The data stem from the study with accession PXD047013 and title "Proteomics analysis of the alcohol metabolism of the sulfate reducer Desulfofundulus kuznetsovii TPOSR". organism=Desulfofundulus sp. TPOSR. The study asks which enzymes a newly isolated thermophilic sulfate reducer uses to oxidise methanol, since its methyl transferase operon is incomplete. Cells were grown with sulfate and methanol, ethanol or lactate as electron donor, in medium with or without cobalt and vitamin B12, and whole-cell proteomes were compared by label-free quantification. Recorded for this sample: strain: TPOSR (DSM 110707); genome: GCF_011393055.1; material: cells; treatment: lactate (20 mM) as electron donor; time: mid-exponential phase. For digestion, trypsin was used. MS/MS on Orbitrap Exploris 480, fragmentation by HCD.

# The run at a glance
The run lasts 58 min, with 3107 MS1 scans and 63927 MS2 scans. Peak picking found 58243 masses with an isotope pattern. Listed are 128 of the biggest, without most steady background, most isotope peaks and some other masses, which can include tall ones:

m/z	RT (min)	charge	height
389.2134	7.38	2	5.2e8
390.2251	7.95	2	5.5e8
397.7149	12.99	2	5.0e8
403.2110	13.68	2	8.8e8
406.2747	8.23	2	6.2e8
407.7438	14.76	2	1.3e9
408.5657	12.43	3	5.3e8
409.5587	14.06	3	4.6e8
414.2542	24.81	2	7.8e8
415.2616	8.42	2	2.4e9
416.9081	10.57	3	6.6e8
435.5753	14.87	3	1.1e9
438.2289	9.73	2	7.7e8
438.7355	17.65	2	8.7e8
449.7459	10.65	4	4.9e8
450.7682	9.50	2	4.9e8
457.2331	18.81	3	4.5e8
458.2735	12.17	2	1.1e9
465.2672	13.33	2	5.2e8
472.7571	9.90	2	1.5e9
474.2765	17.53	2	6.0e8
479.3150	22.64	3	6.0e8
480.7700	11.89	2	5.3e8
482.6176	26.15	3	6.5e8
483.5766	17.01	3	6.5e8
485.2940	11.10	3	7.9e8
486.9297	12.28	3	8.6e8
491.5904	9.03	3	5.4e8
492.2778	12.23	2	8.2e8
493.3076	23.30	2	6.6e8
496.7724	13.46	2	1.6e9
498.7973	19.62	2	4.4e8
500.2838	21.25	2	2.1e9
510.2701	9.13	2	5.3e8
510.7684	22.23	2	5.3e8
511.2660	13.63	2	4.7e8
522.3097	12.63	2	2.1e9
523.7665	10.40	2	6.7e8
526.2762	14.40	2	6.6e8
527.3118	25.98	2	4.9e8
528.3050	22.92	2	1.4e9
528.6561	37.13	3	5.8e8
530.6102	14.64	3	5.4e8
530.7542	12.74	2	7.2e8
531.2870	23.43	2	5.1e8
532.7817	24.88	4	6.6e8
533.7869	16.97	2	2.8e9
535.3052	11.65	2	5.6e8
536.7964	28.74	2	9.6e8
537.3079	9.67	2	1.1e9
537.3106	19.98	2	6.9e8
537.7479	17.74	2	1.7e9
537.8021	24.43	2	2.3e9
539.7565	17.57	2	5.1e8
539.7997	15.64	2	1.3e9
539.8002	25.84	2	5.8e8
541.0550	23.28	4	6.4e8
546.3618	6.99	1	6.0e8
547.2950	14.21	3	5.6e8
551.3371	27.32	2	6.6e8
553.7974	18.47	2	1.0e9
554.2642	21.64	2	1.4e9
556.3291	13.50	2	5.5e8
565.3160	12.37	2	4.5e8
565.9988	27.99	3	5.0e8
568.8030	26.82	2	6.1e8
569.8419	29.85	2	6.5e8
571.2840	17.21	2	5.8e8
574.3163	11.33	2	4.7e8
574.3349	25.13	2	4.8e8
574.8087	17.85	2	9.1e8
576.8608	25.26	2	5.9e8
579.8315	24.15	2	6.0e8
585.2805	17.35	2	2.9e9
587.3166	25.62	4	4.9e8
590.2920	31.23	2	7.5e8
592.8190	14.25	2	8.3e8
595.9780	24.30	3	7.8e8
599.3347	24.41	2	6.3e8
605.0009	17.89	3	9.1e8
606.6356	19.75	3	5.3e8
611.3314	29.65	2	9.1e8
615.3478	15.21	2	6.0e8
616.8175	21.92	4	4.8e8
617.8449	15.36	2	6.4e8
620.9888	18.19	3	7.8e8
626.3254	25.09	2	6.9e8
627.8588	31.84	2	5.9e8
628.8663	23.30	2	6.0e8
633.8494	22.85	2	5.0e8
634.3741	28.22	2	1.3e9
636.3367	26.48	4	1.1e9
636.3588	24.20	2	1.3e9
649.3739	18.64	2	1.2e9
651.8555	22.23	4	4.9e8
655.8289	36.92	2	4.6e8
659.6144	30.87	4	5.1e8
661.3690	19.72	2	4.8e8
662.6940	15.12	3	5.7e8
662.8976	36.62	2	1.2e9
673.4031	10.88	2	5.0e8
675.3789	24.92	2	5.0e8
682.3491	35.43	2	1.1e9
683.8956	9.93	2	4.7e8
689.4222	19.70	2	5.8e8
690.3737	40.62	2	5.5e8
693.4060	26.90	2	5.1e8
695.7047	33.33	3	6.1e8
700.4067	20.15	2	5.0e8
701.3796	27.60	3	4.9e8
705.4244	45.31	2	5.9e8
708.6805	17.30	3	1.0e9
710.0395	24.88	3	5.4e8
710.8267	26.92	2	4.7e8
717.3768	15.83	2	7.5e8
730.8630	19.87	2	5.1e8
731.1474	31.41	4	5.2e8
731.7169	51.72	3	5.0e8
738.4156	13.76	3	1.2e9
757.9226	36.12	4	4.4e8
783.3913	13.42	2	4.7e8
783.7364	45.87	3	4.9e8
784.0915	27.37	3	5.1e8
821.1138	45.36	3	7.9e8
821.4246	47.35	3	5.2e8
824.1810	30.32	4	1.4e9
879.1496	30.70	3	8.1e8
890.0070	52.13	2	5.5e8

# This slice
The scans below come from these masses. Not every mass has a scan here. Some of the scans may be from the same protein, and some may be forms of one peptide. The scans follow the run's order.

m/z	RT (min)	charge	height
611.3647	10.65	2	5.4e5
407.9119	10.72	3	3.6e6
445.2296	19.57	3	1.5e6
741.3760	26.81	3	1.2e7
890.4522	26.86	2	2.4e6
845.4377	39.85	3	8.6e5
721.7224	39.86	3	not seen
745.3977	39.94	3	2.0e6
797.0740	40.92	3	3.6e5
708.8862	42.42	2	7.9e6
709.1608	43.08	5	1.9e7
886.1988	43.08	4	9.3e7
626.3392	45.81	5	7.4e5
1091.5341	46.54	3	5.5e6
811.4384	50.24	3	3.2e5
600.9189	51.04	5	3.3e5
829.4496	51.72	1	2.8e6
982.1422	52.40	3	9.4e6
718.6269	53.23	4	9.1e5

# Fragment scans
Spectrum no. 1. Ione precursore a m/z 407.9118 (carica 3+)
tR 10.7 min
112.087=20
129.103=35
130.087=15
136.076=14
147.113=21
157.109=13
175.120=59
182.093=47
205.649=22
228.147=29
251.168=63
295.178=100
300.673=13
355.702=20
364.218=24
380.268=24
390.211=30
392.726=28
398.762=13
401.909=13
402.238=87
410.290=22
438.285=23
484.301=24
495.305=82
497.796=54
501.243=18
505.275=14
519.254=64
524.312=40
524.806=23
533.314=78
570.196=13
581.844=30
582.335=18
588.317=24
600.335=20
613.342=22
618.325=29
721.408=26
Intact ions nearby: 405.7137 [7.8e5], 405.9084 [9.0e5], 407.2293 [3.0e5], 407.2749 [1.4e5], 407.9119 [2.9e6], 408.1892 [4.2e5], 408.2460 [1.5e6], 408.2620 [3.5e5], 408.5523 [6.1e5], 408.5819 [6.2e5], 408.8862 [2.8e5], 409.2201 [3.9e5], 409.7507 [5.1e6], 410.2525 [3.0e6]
Peptide: RAPIGPEAVRR
Estimated confidence: secure, 99%
Could also be: none found
Ions assigned: [(112.087, "immonium R-NH3"), (157.109, "y1-H2O"), (175.120, "y1"), (228.147, "b2"), (251.168, "y4 2+"), (355.702, "y6-NH3 2+"), (364.218, "y6 2+"), (392.726, "y7 2+"), (401.909, "precursor-H2O 3+"), (402.238, "precursor-NH3 3+"), (410.290, "a4"), (438.285, "b4"), (484.301, "y4-NH3"), (495.305, "b5"), (497.796, "y9 2+"), (524.312, "b10 2+"), (524.806, "y10-NH3 2+"), (533.314, "y10 2+"), (613.342, "y5-NH3"), (721.408, "b7")]

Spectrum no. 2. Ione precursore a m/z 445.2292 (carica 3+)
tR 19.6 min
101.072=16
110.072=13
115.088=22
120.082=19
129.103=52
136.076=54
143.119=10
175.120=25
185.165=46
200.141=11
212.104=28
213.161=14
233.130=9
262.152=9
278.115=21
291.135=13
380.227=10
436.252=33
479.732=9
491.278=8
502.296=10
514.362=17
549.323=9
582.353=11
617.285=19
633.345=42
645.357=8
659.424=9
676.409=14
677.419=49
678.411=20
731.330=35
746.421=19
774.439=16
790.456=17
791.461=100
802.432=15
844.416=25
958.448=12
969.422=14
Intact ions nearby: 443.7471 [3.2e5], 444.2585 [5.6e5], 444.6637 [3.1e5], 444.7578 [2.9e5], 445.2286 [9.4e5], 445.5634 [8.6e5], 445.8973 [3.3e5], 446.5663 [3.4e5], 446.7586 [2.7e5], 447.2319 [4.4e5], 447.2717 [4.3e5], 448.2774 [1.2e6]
Peptide: LVYNLNSMHSR
Estimated confidence: secure, 99%
Could also be: none found
Ions assigned: [(110.072, "immonium H"), (136.076, "immonium Y"), (175.120, "y1"), (185.165, "a2"), (213.161, "b2"), (262.152, "y2"), (479.732, "y8 2+"), (617.285, "y5"), (731.330, "y6"), (844.416, "y7"), (958.448, "y8")]

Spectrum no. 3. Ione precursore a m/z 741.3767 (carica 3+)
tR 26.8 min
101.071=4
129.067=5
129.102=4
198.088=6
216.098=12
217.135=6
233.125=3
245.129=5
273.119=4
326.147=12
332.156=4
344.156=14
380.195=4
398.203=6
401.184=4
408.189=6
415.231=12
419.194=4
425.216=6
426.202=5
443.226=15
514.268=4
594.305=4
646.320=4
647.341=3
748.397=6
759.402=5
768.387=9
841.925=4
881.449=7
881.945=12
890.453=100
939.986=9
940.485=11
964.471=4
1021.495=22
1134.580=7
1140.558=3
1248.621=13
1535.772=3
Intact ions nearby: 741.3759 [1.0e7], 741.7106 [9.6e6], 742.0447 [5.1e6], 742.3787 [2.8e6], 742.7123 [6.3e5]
Peptide: AGSQVPFSSINLGTDTSEAGRK
Estimated confidence: secure, 99%
Could also be: none found
Ions assigned: [(101.071, "a2"), (129.067, "b2"), (129.102, "y1-H2O"), (198.088, "b3-H2O"), (216.098, "b3"), (217.135, "internal-PF-CO"), (245.129, "internal-PF"), (273.119, "internal-GSQ"), (326.147, "b4-H2O"), (344.156, "b4"), (415.231, "a5"), (419.194, "internal-PFSS"), (425.216, "b5-H2O"), (426.202, "b5-NH3"), (443.226, "b5"), (646.320, "internal-PFSSIN"), (748.397, "y7"), (768.387, "y15 2+"), (841.925, "y16 2+"), (881.449, "y17-H2O 2+"), (881.945, "y17-NH3 2+"), (890.453, "y17 2+"), (939.986, "y18 2+"), (940.485, "y18 2+ M+1"), (964.471, "y9"), (1021.495, "y10"), (1134.580, "y11"), (1248.621, "y12"), (1535.772, "y15")]

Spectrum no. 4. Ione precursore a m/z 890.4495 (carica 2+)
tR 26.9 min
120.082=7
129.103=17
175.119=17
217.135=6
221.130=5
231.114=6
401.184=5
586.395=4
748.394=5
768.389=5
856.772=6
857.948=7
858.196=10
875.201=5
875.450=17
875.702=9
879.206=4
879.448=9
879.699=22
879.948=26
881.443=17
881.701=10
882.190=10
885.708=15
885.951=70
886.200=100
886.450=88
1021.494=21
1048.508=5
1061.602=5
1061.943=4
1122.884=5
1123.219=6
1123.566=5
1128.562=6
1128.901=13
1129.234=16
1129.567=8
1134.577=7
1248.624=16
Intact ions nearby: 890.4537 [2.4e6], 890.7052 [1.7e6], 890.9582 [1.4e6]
Against scan 3, the neutral mass is about 442.22 Da lighter. Recurring here: that scan's y7, y10, y11, y12 and y15 2+.
Peptide: PFSSINLGTDTSEAGRK
Estimated confidence: probable, 90%
Could also be: none found
Ions assigned: [(120.082, "immonium F"), (129.103, "y1-H2O"), (217.135, "a2"), (401.184, "b4-H2O"), (748.394, "y7"), (768.389, "y15 2+"), (881.443, "precursor-H2O 2+"), (1021.494, "y10"), (1134.577, "y11"), (1248.624, "y12")]

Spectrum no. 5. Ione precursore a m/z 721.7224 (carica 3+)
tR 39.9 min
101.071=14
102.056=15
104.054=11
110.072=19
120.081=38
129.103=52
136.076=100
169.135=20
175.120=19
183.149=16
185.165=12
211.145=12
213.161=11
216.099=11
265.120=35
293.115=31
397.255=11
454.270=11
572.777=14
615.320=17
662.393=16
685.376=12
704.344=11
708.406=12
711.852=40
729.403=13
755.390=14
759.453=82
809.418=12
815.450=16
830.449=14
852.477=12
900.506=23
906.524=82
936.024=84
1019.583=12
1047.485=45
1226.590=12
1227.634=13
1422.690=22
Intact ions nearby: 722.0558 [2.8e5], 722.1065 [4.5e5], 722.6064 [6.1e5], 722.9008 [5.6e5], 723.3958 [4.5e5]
Peptide: YEAGLGRGENPIFPNIIFR
Estimated confidence: secure, 99%
Could also be: none found
Ions assigned: [(102.056, "immonium E"), (120.081, "immonium F"), (136.076, "immonium Y"), (175.120, "y1"), (183.149, "internal-PI-CO"), (211.145, "internal-PI"), (265.120, "a2"), (293.115, "b2"), (572.777, "b11 2+"), (662.393, "y5"), (759.453, "y6"), (815.450, "y14 2+"), (900.506, "y16 2+"), (906.524, "y7"), (936.024, "y17 2+"), (1047.485, "b10")]

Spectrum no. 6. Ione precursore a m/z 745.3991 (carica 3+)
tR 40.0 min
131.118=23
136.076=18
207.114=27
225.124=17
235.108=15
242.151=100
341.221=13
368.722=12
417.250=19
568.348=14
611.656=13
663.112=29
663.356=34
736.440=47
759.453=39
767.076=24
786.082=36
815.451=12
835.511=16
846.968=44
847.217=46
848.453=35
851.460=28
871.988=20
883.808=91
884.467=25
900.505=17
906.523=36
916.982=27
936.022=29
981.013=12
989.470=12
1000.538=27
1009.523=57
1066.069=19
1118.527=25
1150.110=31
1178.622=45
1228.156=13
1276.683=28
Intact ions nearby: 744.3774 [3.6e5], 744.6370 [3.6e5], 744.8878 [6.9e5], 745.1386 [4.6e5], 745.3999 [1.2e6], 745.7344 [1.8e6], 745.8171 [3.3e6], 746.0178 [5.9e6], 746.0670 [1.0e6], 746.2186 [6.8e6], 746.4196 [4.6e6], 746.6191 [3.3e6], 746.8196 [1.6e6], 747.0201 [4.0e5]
Compared with scan 5, the neutral mass is about 71.03 Da heavier. Recurring here: that scan's y6, y7, y14 2+, y16 2+ and y17 2+. Moved by the same mass: scan 5's b10 to 1118.527 (b11 here).
Peptide: AYEAGLGRGENPIFPNIIFR
Estimated confidence: probable, 90%
Could also be: none found
Ions assigned: [(136.076, "immonium Y"), (207.114, "a2"), (235.108, "b2"), (242.151, "internal-AGL"), (341.221, "internal-NII"), (759.453, "y6"), (815.451, "y14 2+"), (871.988, "y15 2+"), (900.505, "y16 2+"), (906.523, "y7"), (936.022, "y17 2+"), (1000.538, "y18 2+"), (1118.527, "b11")]

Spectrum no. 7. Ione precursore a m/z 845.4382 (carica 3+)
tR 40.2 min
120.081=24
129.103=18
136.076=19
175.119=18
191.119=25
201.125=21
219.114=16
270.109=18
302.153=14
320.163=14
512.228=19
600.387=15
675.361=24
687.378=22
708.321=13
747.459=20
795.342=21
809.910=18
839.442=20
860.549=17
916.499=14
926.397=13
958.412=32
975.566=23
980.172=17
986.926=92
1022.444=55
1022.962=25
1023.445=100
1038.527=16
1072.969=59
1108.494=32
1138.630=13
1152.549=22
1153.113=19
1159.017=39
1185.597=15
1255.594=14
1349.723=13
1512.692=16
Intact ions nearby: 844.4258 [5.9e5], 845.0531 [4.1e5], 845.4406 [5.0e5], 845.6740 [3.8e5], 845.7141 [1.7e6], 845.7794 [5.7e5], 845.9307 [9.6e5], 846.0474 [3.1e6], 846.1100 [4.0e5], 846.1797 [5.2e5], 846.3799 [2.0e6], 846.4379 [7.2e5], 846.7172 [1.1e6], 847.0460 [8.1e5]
Peptide: VQKGVNFE(me)PGDPNYDLFQLAIR
Estimated confidence: outside chance, 25%
Could also be: VQK(me)GVNFEPGDPNYDLFQLAIR (outside chance, 15%)
Ions assigned for the first candidate: [(120.081, "immonium F"), (136.076, "immonium Y"), (175.119, "y1"), (270.109, "internal-PGD"), (600.387, "y5"), (675.361, "y11 2+"), (747.459, "y6"), (809.910, "y14 2+"), (839.442, "precursor-H2O 3+"), (860.549, "y7"), (916.499, "b8"), (975.566, "y8"), (1138.630, "y9"), (1185.597, "b11"), (1349.723, "y11")]

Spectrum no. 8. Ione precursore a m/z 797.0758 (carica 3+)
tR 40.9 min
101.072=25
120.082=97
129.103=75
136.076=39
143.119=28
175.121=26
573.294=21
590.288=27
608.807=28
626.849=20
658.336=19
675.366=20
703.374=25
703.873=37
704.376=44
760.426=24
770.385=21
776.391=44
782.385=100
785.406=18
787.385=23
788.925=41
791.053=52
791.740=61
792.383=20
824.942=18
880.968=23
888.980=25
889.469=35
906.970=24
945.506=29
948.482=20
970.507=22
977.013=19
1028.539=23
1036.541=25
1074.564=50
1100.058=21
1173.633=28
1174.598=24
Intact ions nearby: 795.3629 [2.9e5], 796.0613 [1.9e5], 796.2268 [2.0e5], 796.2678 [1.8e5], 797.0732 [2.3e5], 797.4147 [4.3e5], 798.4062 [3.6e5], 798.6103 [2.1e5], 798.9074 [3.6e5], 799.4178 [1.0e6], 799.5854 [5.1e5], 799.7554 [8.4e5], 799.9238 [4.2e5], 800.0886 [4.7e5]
Peptide: IREAKGDLM(ox)DAVEEILAETNR
Estimated confidence: probable, 90%
Could also be: none found
Ions assigned: [(175.121, "y1"), (573.294, "b10 2+"), (590.288, "y5"), (608.807, "b11 2+"), (658.336, "b12 2+"), (703.374, "y6"), (787.385, "b14 2+"), (791.053, "precursor-H2O 3+"), (945.506, "y8"), (1074.564, "y9"), (1173.633, "y10")]

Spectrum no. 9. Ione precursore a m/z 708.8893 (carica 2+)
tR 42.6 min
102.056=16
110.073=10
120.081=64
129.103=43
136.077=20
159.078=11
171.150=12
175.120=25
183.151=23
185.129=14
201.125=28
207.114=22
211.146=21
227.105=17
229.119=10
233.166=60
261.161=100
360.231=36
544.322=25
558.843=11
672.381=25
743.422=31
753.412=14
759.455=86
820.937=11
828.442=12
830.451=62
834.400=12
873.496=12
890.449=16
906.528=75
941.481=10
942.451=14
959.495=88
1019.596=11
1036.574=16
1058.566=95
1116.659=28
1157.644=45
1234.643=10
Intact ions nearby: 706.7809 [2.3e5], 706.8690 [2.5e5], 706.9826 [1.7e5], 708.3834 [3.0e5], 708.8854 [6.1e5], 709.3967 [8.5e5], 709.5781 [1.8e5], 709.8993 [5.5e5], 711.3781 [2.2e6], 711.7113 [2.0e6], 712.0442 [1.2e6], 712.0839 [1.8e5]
Compared with scan 5, this peptide measures about 746.38 Da lighter. Shared peaks include that scan's y1, y6 and y7.
Peptide: GENPIFPNIIFR
Estimated confidence: probable, 90%
Could also be: none found
Ions assigned: [(102.056, "immonium E"), (120.081, "immonium F"), (159.078, "a2"), (175.120, "y1"), (558.843, "y9 2+"), (759.455, "y6"), (906.528, "y7"), (1019.596, "y8"), (1116.659, "y9")]

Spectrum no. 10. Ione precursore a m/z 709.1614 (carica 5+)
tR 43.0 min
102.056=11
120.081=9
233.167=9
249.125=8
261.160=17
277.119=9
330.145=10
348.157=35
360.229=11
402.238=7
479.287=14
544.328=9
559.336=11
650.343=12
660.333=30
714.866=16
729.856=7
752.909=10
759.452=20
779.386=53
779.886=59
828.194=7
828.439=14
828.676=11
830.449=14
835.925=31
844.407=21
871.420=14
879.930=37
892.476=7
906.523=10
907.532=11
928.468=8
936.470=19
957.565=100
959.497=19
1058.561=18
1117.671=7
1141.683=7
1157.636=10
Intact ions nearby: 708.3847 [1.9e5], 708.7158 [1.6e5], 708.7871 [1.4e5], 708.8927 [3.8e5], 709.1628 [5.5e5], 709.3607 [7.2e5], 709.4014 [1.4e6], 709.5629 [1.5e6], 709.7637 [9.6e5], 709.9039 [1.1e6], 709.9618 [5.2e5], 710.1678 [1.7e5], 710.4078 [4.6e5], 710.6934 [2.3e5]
Peptide: IREAKGDLMDAVEEILAETNRENANVGNSPSAK
Estimated confidence: probable, 90%
Could also be: none found
Ions assigned: [(102.056, "immonium E"), (402.238, "y4"), (650.343, "b12 2+"), (660.333, "y7"), (714.866, "b13 2+"), (779.386, "b14 2+"), (779.886, "y15 2+"), (835.925, "b15 2+"), (844.407, "y16 2+"), (871.420, "y17-NH3 2+"), (879.930, "y17 2+"), (892.476, "b16 2+"), (928.468, "b25 3+"), (936.470, "y18 2+")]

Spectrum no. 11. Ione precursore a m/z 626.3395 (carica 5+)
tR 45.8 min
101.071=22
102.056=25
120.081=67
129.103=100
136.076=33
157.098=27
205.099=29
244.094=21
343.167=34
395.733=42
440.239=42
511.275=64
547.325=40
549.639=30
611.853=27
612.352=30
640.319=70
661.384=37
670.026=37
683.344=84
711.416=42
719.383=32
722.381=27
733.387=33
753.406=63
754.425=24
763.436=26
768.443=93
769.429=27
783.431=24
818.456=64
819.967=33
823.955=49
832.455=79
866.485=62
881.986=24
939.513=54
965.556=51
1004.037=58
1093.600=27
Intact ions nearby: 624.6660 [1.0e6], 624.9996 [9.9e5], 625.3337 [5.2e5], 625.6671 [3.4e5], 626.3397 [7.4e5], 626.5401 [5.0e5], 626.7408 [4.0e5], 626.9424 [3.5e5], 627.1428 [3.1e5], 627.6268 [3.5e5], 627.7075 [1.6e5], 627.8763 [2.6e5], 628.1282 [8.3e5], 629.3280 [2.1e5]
Peptide: KKYNGQVFGVEDVQDVVEKVLIEAGHAR
Estimated confidence: secure, 99%
Could also be: none found
Ions assigned: [(101.071, "immonium Q"), (102.056, "immonium E"), (120.081, "immonium F"), (129.103, "b2 2+"), (136.076, "immonium Y"), (157.098, "internal-GV"), (205.099, "internal-FG"), (244.094, "internal-QD"), (440.239, "y4"), (511.275, "y5"), (547.325, "y10 2+"), (611.853, "y11 2+"), (612.352, "y11 2+ M+1"), (640.319, "y6"), (661.384, "y12 2+"), (683.344, "b12 2+"), (719.383, "b6"), (753.406, "y7"), (768.443, "y14 2+"), (818.456, "b7"), (823.955, "y15-NH3 2+"), (832.455, "y15 2+"), (866.485, "y8"), (881.986, "y16 2+"), (939.513, "y17 2+"), (965.556, "y9"), (1004.037, "y18 2+")]

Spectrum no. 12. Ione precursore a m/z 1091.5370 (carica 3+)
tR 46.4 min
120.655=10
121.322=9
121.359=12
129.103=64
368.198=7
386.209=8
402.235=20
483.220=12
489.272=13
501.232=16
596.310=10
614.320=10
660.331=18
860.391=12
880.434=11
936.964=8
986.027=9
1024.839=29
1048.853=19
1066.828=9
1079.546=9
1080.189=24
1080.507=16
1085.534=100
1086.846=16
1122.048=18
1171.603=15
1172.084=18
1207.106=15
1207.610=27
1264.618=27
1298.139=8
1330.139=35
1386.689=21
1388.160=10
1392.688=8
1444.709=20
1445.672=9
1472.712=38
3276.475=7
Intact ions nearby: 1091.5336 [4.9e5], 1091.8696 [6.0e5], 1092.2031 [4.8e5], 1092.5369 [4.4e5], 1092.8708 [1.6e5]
Peptide: EAKGDLMDAVEEILAETNRENANVGNSPSAK
Estimated confidence: probable, 90%
Could also be: none found
Ions assigned: [(129.103, "y1-H2O"), (368.198, "b4-H2O"), (386.209, "b4"), (402.235, "y4"), (483.220, "b5-H2O"), (489.272, "y5"), (501.232, "b5"), (596.310, "b6-H2O"), (614.320, "b6"), (660.331, "y7"), (860.391, "b8"), (1024.839, "y29 3+"), (1085.534, "precursor-H2O 3+"), (1122.048, "y21 2+"), (1171.603, "y22 2+"), (1207.106, "y23 2+"), (1207.610, "y23 2+ M+1"), (1264.618, "y24 2+"), (1298.139, "b24-H2O 2+"), (1330.139, "y25 2+"), (1386.689, "y26 2+"), (1392.688, "b26 2+"), (1472.712, "y28 2+")]

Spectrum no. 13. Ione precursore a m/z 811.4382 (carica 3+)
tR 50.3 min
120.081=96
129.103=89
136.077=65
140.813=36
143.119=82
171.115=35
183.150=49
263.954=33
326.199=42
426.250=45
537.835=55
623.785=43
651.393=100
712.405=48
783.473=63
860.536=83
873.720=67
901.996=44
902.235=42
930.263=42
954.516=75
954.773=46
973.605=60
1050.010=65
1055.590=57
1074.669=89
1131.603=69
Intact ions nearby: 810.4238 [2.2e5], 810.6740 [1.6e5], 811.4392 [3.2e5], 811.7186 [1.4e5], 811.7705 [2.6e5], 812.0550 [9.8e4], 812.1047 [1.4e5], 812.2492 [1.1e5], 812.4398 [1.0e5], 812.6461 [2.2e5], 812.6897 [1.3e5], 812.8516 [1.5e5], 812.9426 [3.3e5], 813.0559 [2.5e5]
Peptide: AVGGEDRQTAMELTIEVLKMLK
Estimated confidence: uncertain, 60%
Could also be: none found
Ions assigned: [(129.103, "y1-H2O"), (143.119, "a2"), (171.115, "b2"), (537.835, "y9 2+"), (860.536, "y7"), (973.605, "y8"), (1074.669, "y9"), (1131.603, "y20 2+")]

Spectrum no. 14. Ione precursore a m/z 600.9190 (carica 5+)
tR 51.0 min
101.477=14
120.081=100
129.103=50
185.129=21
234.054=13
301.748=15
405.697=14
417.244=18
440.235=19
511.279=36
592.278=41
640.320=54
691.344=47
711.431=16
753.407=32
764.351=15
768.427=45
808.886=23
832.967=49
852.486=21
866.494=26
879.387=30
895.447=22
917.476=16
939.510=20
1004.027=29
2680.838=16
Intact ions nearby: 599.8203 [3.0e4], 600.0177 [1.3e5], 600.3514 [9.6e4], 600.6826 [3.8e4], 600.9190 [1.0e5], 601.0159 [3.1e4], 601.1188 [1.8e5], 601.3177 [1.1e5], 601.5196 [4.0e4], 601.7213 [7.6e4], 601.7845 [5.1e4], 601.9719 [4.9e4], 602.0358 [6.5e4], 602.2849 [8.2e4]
Compared with scan 11, this peptide measures about 127.10 Da lighter. Shared peaks include that scan's y4, y5, y6, y7, y8, y14 2+, y17 2+ and y18 2+. Moved by the same mass: scan 11's b6 to 592.278 (b5 here), b7 to 691.344 (b6 here).
Peptide: KYN(deam)GQVFGVEDVQDVVEKVLIEAGHAR
Estimated confidence: favoured, 80%
Could also be: KYNGQ(deam)VFGVEDVQDVVEKVLIEAGHAR (outside chance, 5%)
Ions assigned for the first candidate: [(120.081, "immonium F"), (440.235, "y4"), (511.279, "y5"), (592.278, "b5"), (640.320, "y6"), (691.344, "b6"), (753.407, "y7"), (768.427, "y14 2+"), (866.494, "y8"), (895.447, "b8"), (939.510, "y17 2+"), (1004.027, "y18 2+")]

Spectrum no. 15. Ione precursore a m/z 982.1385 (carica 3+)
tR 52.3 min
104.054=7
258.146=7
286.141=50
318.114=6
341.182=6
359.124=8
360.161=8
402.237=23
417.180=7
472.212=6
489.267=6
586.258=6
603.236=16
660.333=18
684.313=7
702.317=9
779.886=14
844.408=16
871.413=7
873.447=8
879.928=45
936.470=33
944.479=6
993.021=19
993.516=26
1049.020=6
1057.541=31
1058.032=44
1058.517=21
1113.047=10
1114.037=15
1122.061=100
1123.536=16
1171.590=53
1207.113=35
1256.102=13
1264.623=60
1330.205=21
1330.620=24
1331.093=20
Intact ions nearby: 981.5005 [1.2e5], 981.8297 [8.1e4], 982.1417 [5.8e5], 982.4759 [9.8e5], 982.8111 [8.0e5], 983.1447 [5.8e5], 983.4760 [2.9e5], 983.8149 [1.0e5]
Relative to scan 12, this peptide measures about 328.20 Da lighter. Shared peaks include that scan's y4, y5, y7, y21 2+, y22 2+, y23 2+ and y24 2+.
Peptide: GDLMDAVEEILAETNRENANVGNSPSAK
Estimated confidence: secure, 99%
Could also be: none found
Ions assigned: [(104.054, "immonium M"), (258.146, "a3"), (286.141, "b3"), (318.114, "internal-MDA"), (360.161, "internal-DLM"), (402.237, "y4"), (417.180, "b4"), (489.267, "y5"), (603.236, "b6"), (660.333, "y7"), (684.313, "b7-H2O"), (702.317, "b7"), (779.886, "y15 2+"), (844.408, "y16 2+"), (871.413, "y17-NH3 2+"), (873.447, "y9"), (879.928, "y17 2+"), (936.470, "y18 2+"), (944.479, "y10"), (993.021, "y19 2+"), (993.516, "y19 2+ M+1"), (1049.020, "y20-NH3 2+"), (1057.541, "y20 2+"), (1058.517, "y11"), (1113.047, "y21-H2O 2+"), (1122.061, "y21 2+"), (1171.590, "y22 2+"), (1207.113, "y23 2+"), (1256.102, "y24-NH3 2+"), (1264.623, "y24 2+")]

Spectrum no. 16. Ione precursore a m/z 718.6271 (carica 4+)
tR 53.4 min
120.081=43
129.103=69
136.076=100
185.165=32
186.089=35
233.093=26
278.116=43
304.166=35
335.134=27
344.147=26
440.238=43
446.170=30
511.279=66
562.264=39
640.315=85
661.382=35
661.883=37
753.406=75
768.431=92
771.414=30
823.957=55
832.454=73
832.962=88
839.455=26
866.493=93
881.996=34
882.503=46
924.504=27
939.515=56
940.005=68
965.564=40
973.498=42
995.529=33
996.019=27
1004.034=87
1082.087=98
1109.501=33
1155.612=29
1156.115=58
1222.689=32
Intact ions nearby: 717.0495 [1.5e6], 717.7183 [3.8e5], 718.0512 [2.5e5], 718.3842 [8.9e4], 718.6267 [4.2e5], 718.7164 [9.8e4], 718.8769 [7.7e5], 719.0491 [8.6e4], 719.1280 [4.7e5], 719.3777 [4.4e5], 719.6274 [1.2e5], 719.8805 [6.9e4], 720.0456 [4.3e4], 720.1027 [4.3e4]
Against scan 11, the neutral mass is about 256.18 Da lighter. Shared peaks include scan 11's y8, y9, y12 2+, y14 2+, y15 2+, y16 2+, y17 2+ and y18 2+. Shifted by that mass: scan 11's b7 to 562.264 (b5 here).
Peptide: YNGQVFGVEDVQDVVEKVLIEAGHAR
Estimated confidence: secure, 99%
Could also be: none found
Ions assigned: [(120.081, "immonium F"), (136.076, "immonium Y"), (186.089, "internal-GQ"), (278.116, "b2"), (304.166, "internal-VFG"), (335.134, "b3"), (344.147, "internal-VED"), (440.238, "y4"), (446.170, "b4-NH3"), (511.279, "y5"), (562.264, "b5"), (640.315, "y6"), (661.382, "y12 2+"), (661.883, "y12 2+ M+1"), (753.406, "y7"), (768.431, "y14 2+"), (823.957, "y15-NH3 2+"), (832.454, "y15 2+"), (832.962, "y15 2+ M+1"), (866.493, "y8"), (881.996, "y16 2+"), (882.503, "y16 2+ M+1"), (939.515, "y17 2+"), (965.564, "y9"), (995.529, "y18-NH3 2+"), (1004.034, "y18 2+"), (1082.087, "y20 2+"), (1109.501, "b10"), (1155.612, "y21 2+"), (1156.115, "y21 2+ M+1"), (1222.689, "y11")]

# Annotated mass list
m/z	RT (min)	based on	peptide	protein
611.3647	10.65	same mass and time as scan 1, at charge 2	RAPIGPEAVRR	Uncharacterized protein (A0A1M6J1J7)
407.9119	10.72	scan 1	RAPIGPEAVRR	Uncharacterized protein (A0A1M6J1J7)
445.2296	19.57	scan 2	LVYNLNSMHSR	Ribonucleoside-triphosphate reductase class III catalytic subunit (A0A1M6CET6)
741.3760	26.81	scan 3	AGSQVPFSSINLGTDTSEAGRK	Ribonucleoside-triphosphate reductase class III catalytic subunit (A0A1M6CET6)
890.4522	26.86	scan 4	PFSSINLGTDTSEAGRK	Ribonucleoside-triphosphate reductase class III catalytic subunit (A0A1M6CET6)
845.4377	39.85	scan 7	VQKGVNFE(me)PGDPNYDLFQLAIR (only a guess)	Ribonucleoside-triphosphate reductase class III catalytic subunit (A0A1M6CET6), if the peptide is right
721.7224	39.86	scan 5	YEAGLGRGENPIFPNIIFR	Ribonucleoside-triphosphate reductase class III catalytic subunit (A0A1M6CET6)
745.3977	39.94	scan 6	AYEAGLGRGENPIFPNIIFR	Ribonucleoside-triphosphate reductase class III catalytic subunit (A0A1M6CET6)
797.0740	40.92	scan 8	IREAKGDLM(ox)DAVEEILAETNR	Ribonucleoside-triphosphate reductase class III catalytic subunit (A0A1M6CET6)
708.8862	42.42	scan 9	GENPIFPNIIFR	Ribonucleoside-triphosphate reductase class III catalytic subunit (A0A1M6CET6)
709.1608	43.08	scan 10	IREAKGDLMDAVEEILAETNRENANVGNSPSAK	Ribonucleoside-triphosphate reductase class III catalytic subunit (A0A1M6CET6)
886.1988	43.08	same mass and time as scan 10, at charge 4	IREAKGDLMDAVEEILAETNRENANVGNSPSAK	Ribonucleoside-triphosphate reductase class III catalytic subunit (A0A1M6CET6)
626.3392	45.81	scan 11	KKYNGQVFGVEDVQDVVEKVLIEAGHAR	Ribonucleoside-triphosphate reductase class III catalytic subunit (A0A1M6CET6)
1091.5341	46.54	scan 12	EAKGDLMDAVEEILAETNRENANVGNSPSAK	Ribonucleoside-triphosphate reductase class III catalytic subunit (A0A1M6CET6)
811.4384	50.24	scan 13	AVGGEDRQTAMELTIEVLKMLK (uncertain)	Ribonucleoside-triphosphate reductase class III catalytic subunit (A0A1M6CET6), if the peptide is right
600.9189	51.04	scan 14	KYN(deam)GQVFGVEDVQDVVEKVLIEAGHAR (site uncertain)	Ribonucleoside-triphosphate reductase class III catalytic subunit (A0A1M6CET6)
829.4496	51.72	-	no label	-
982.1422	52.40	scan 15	GDLMDAVEEILAETNRENANVGNSPSAK	Ribonucleoside-triphosphate reductase class III catalytic subunit (A0A1M6CET6)
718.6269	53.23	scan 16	YNGQVFGVEDVQDVVEKVLIEAGHAR	Ribonucleoside-triphosphate reductase class III catalytic subunit (A0A1M6CET6)

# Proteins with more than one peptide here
- Scans 2, 3, 4, 5, 6, 8, 9, 10, 11, 12, 14, 15 and 16: 13 peptides of Ribonucleoside-triphosphate reductase class III catalytic subunit (SAMN02745219_00654, A0A1M6CET6, Desulfofundulus thermosubterraneus). These scans cover residues 52-79, 94-126, 247-279 and 287-306 of its 672 residues. Scans 7 and 13 may belong here too.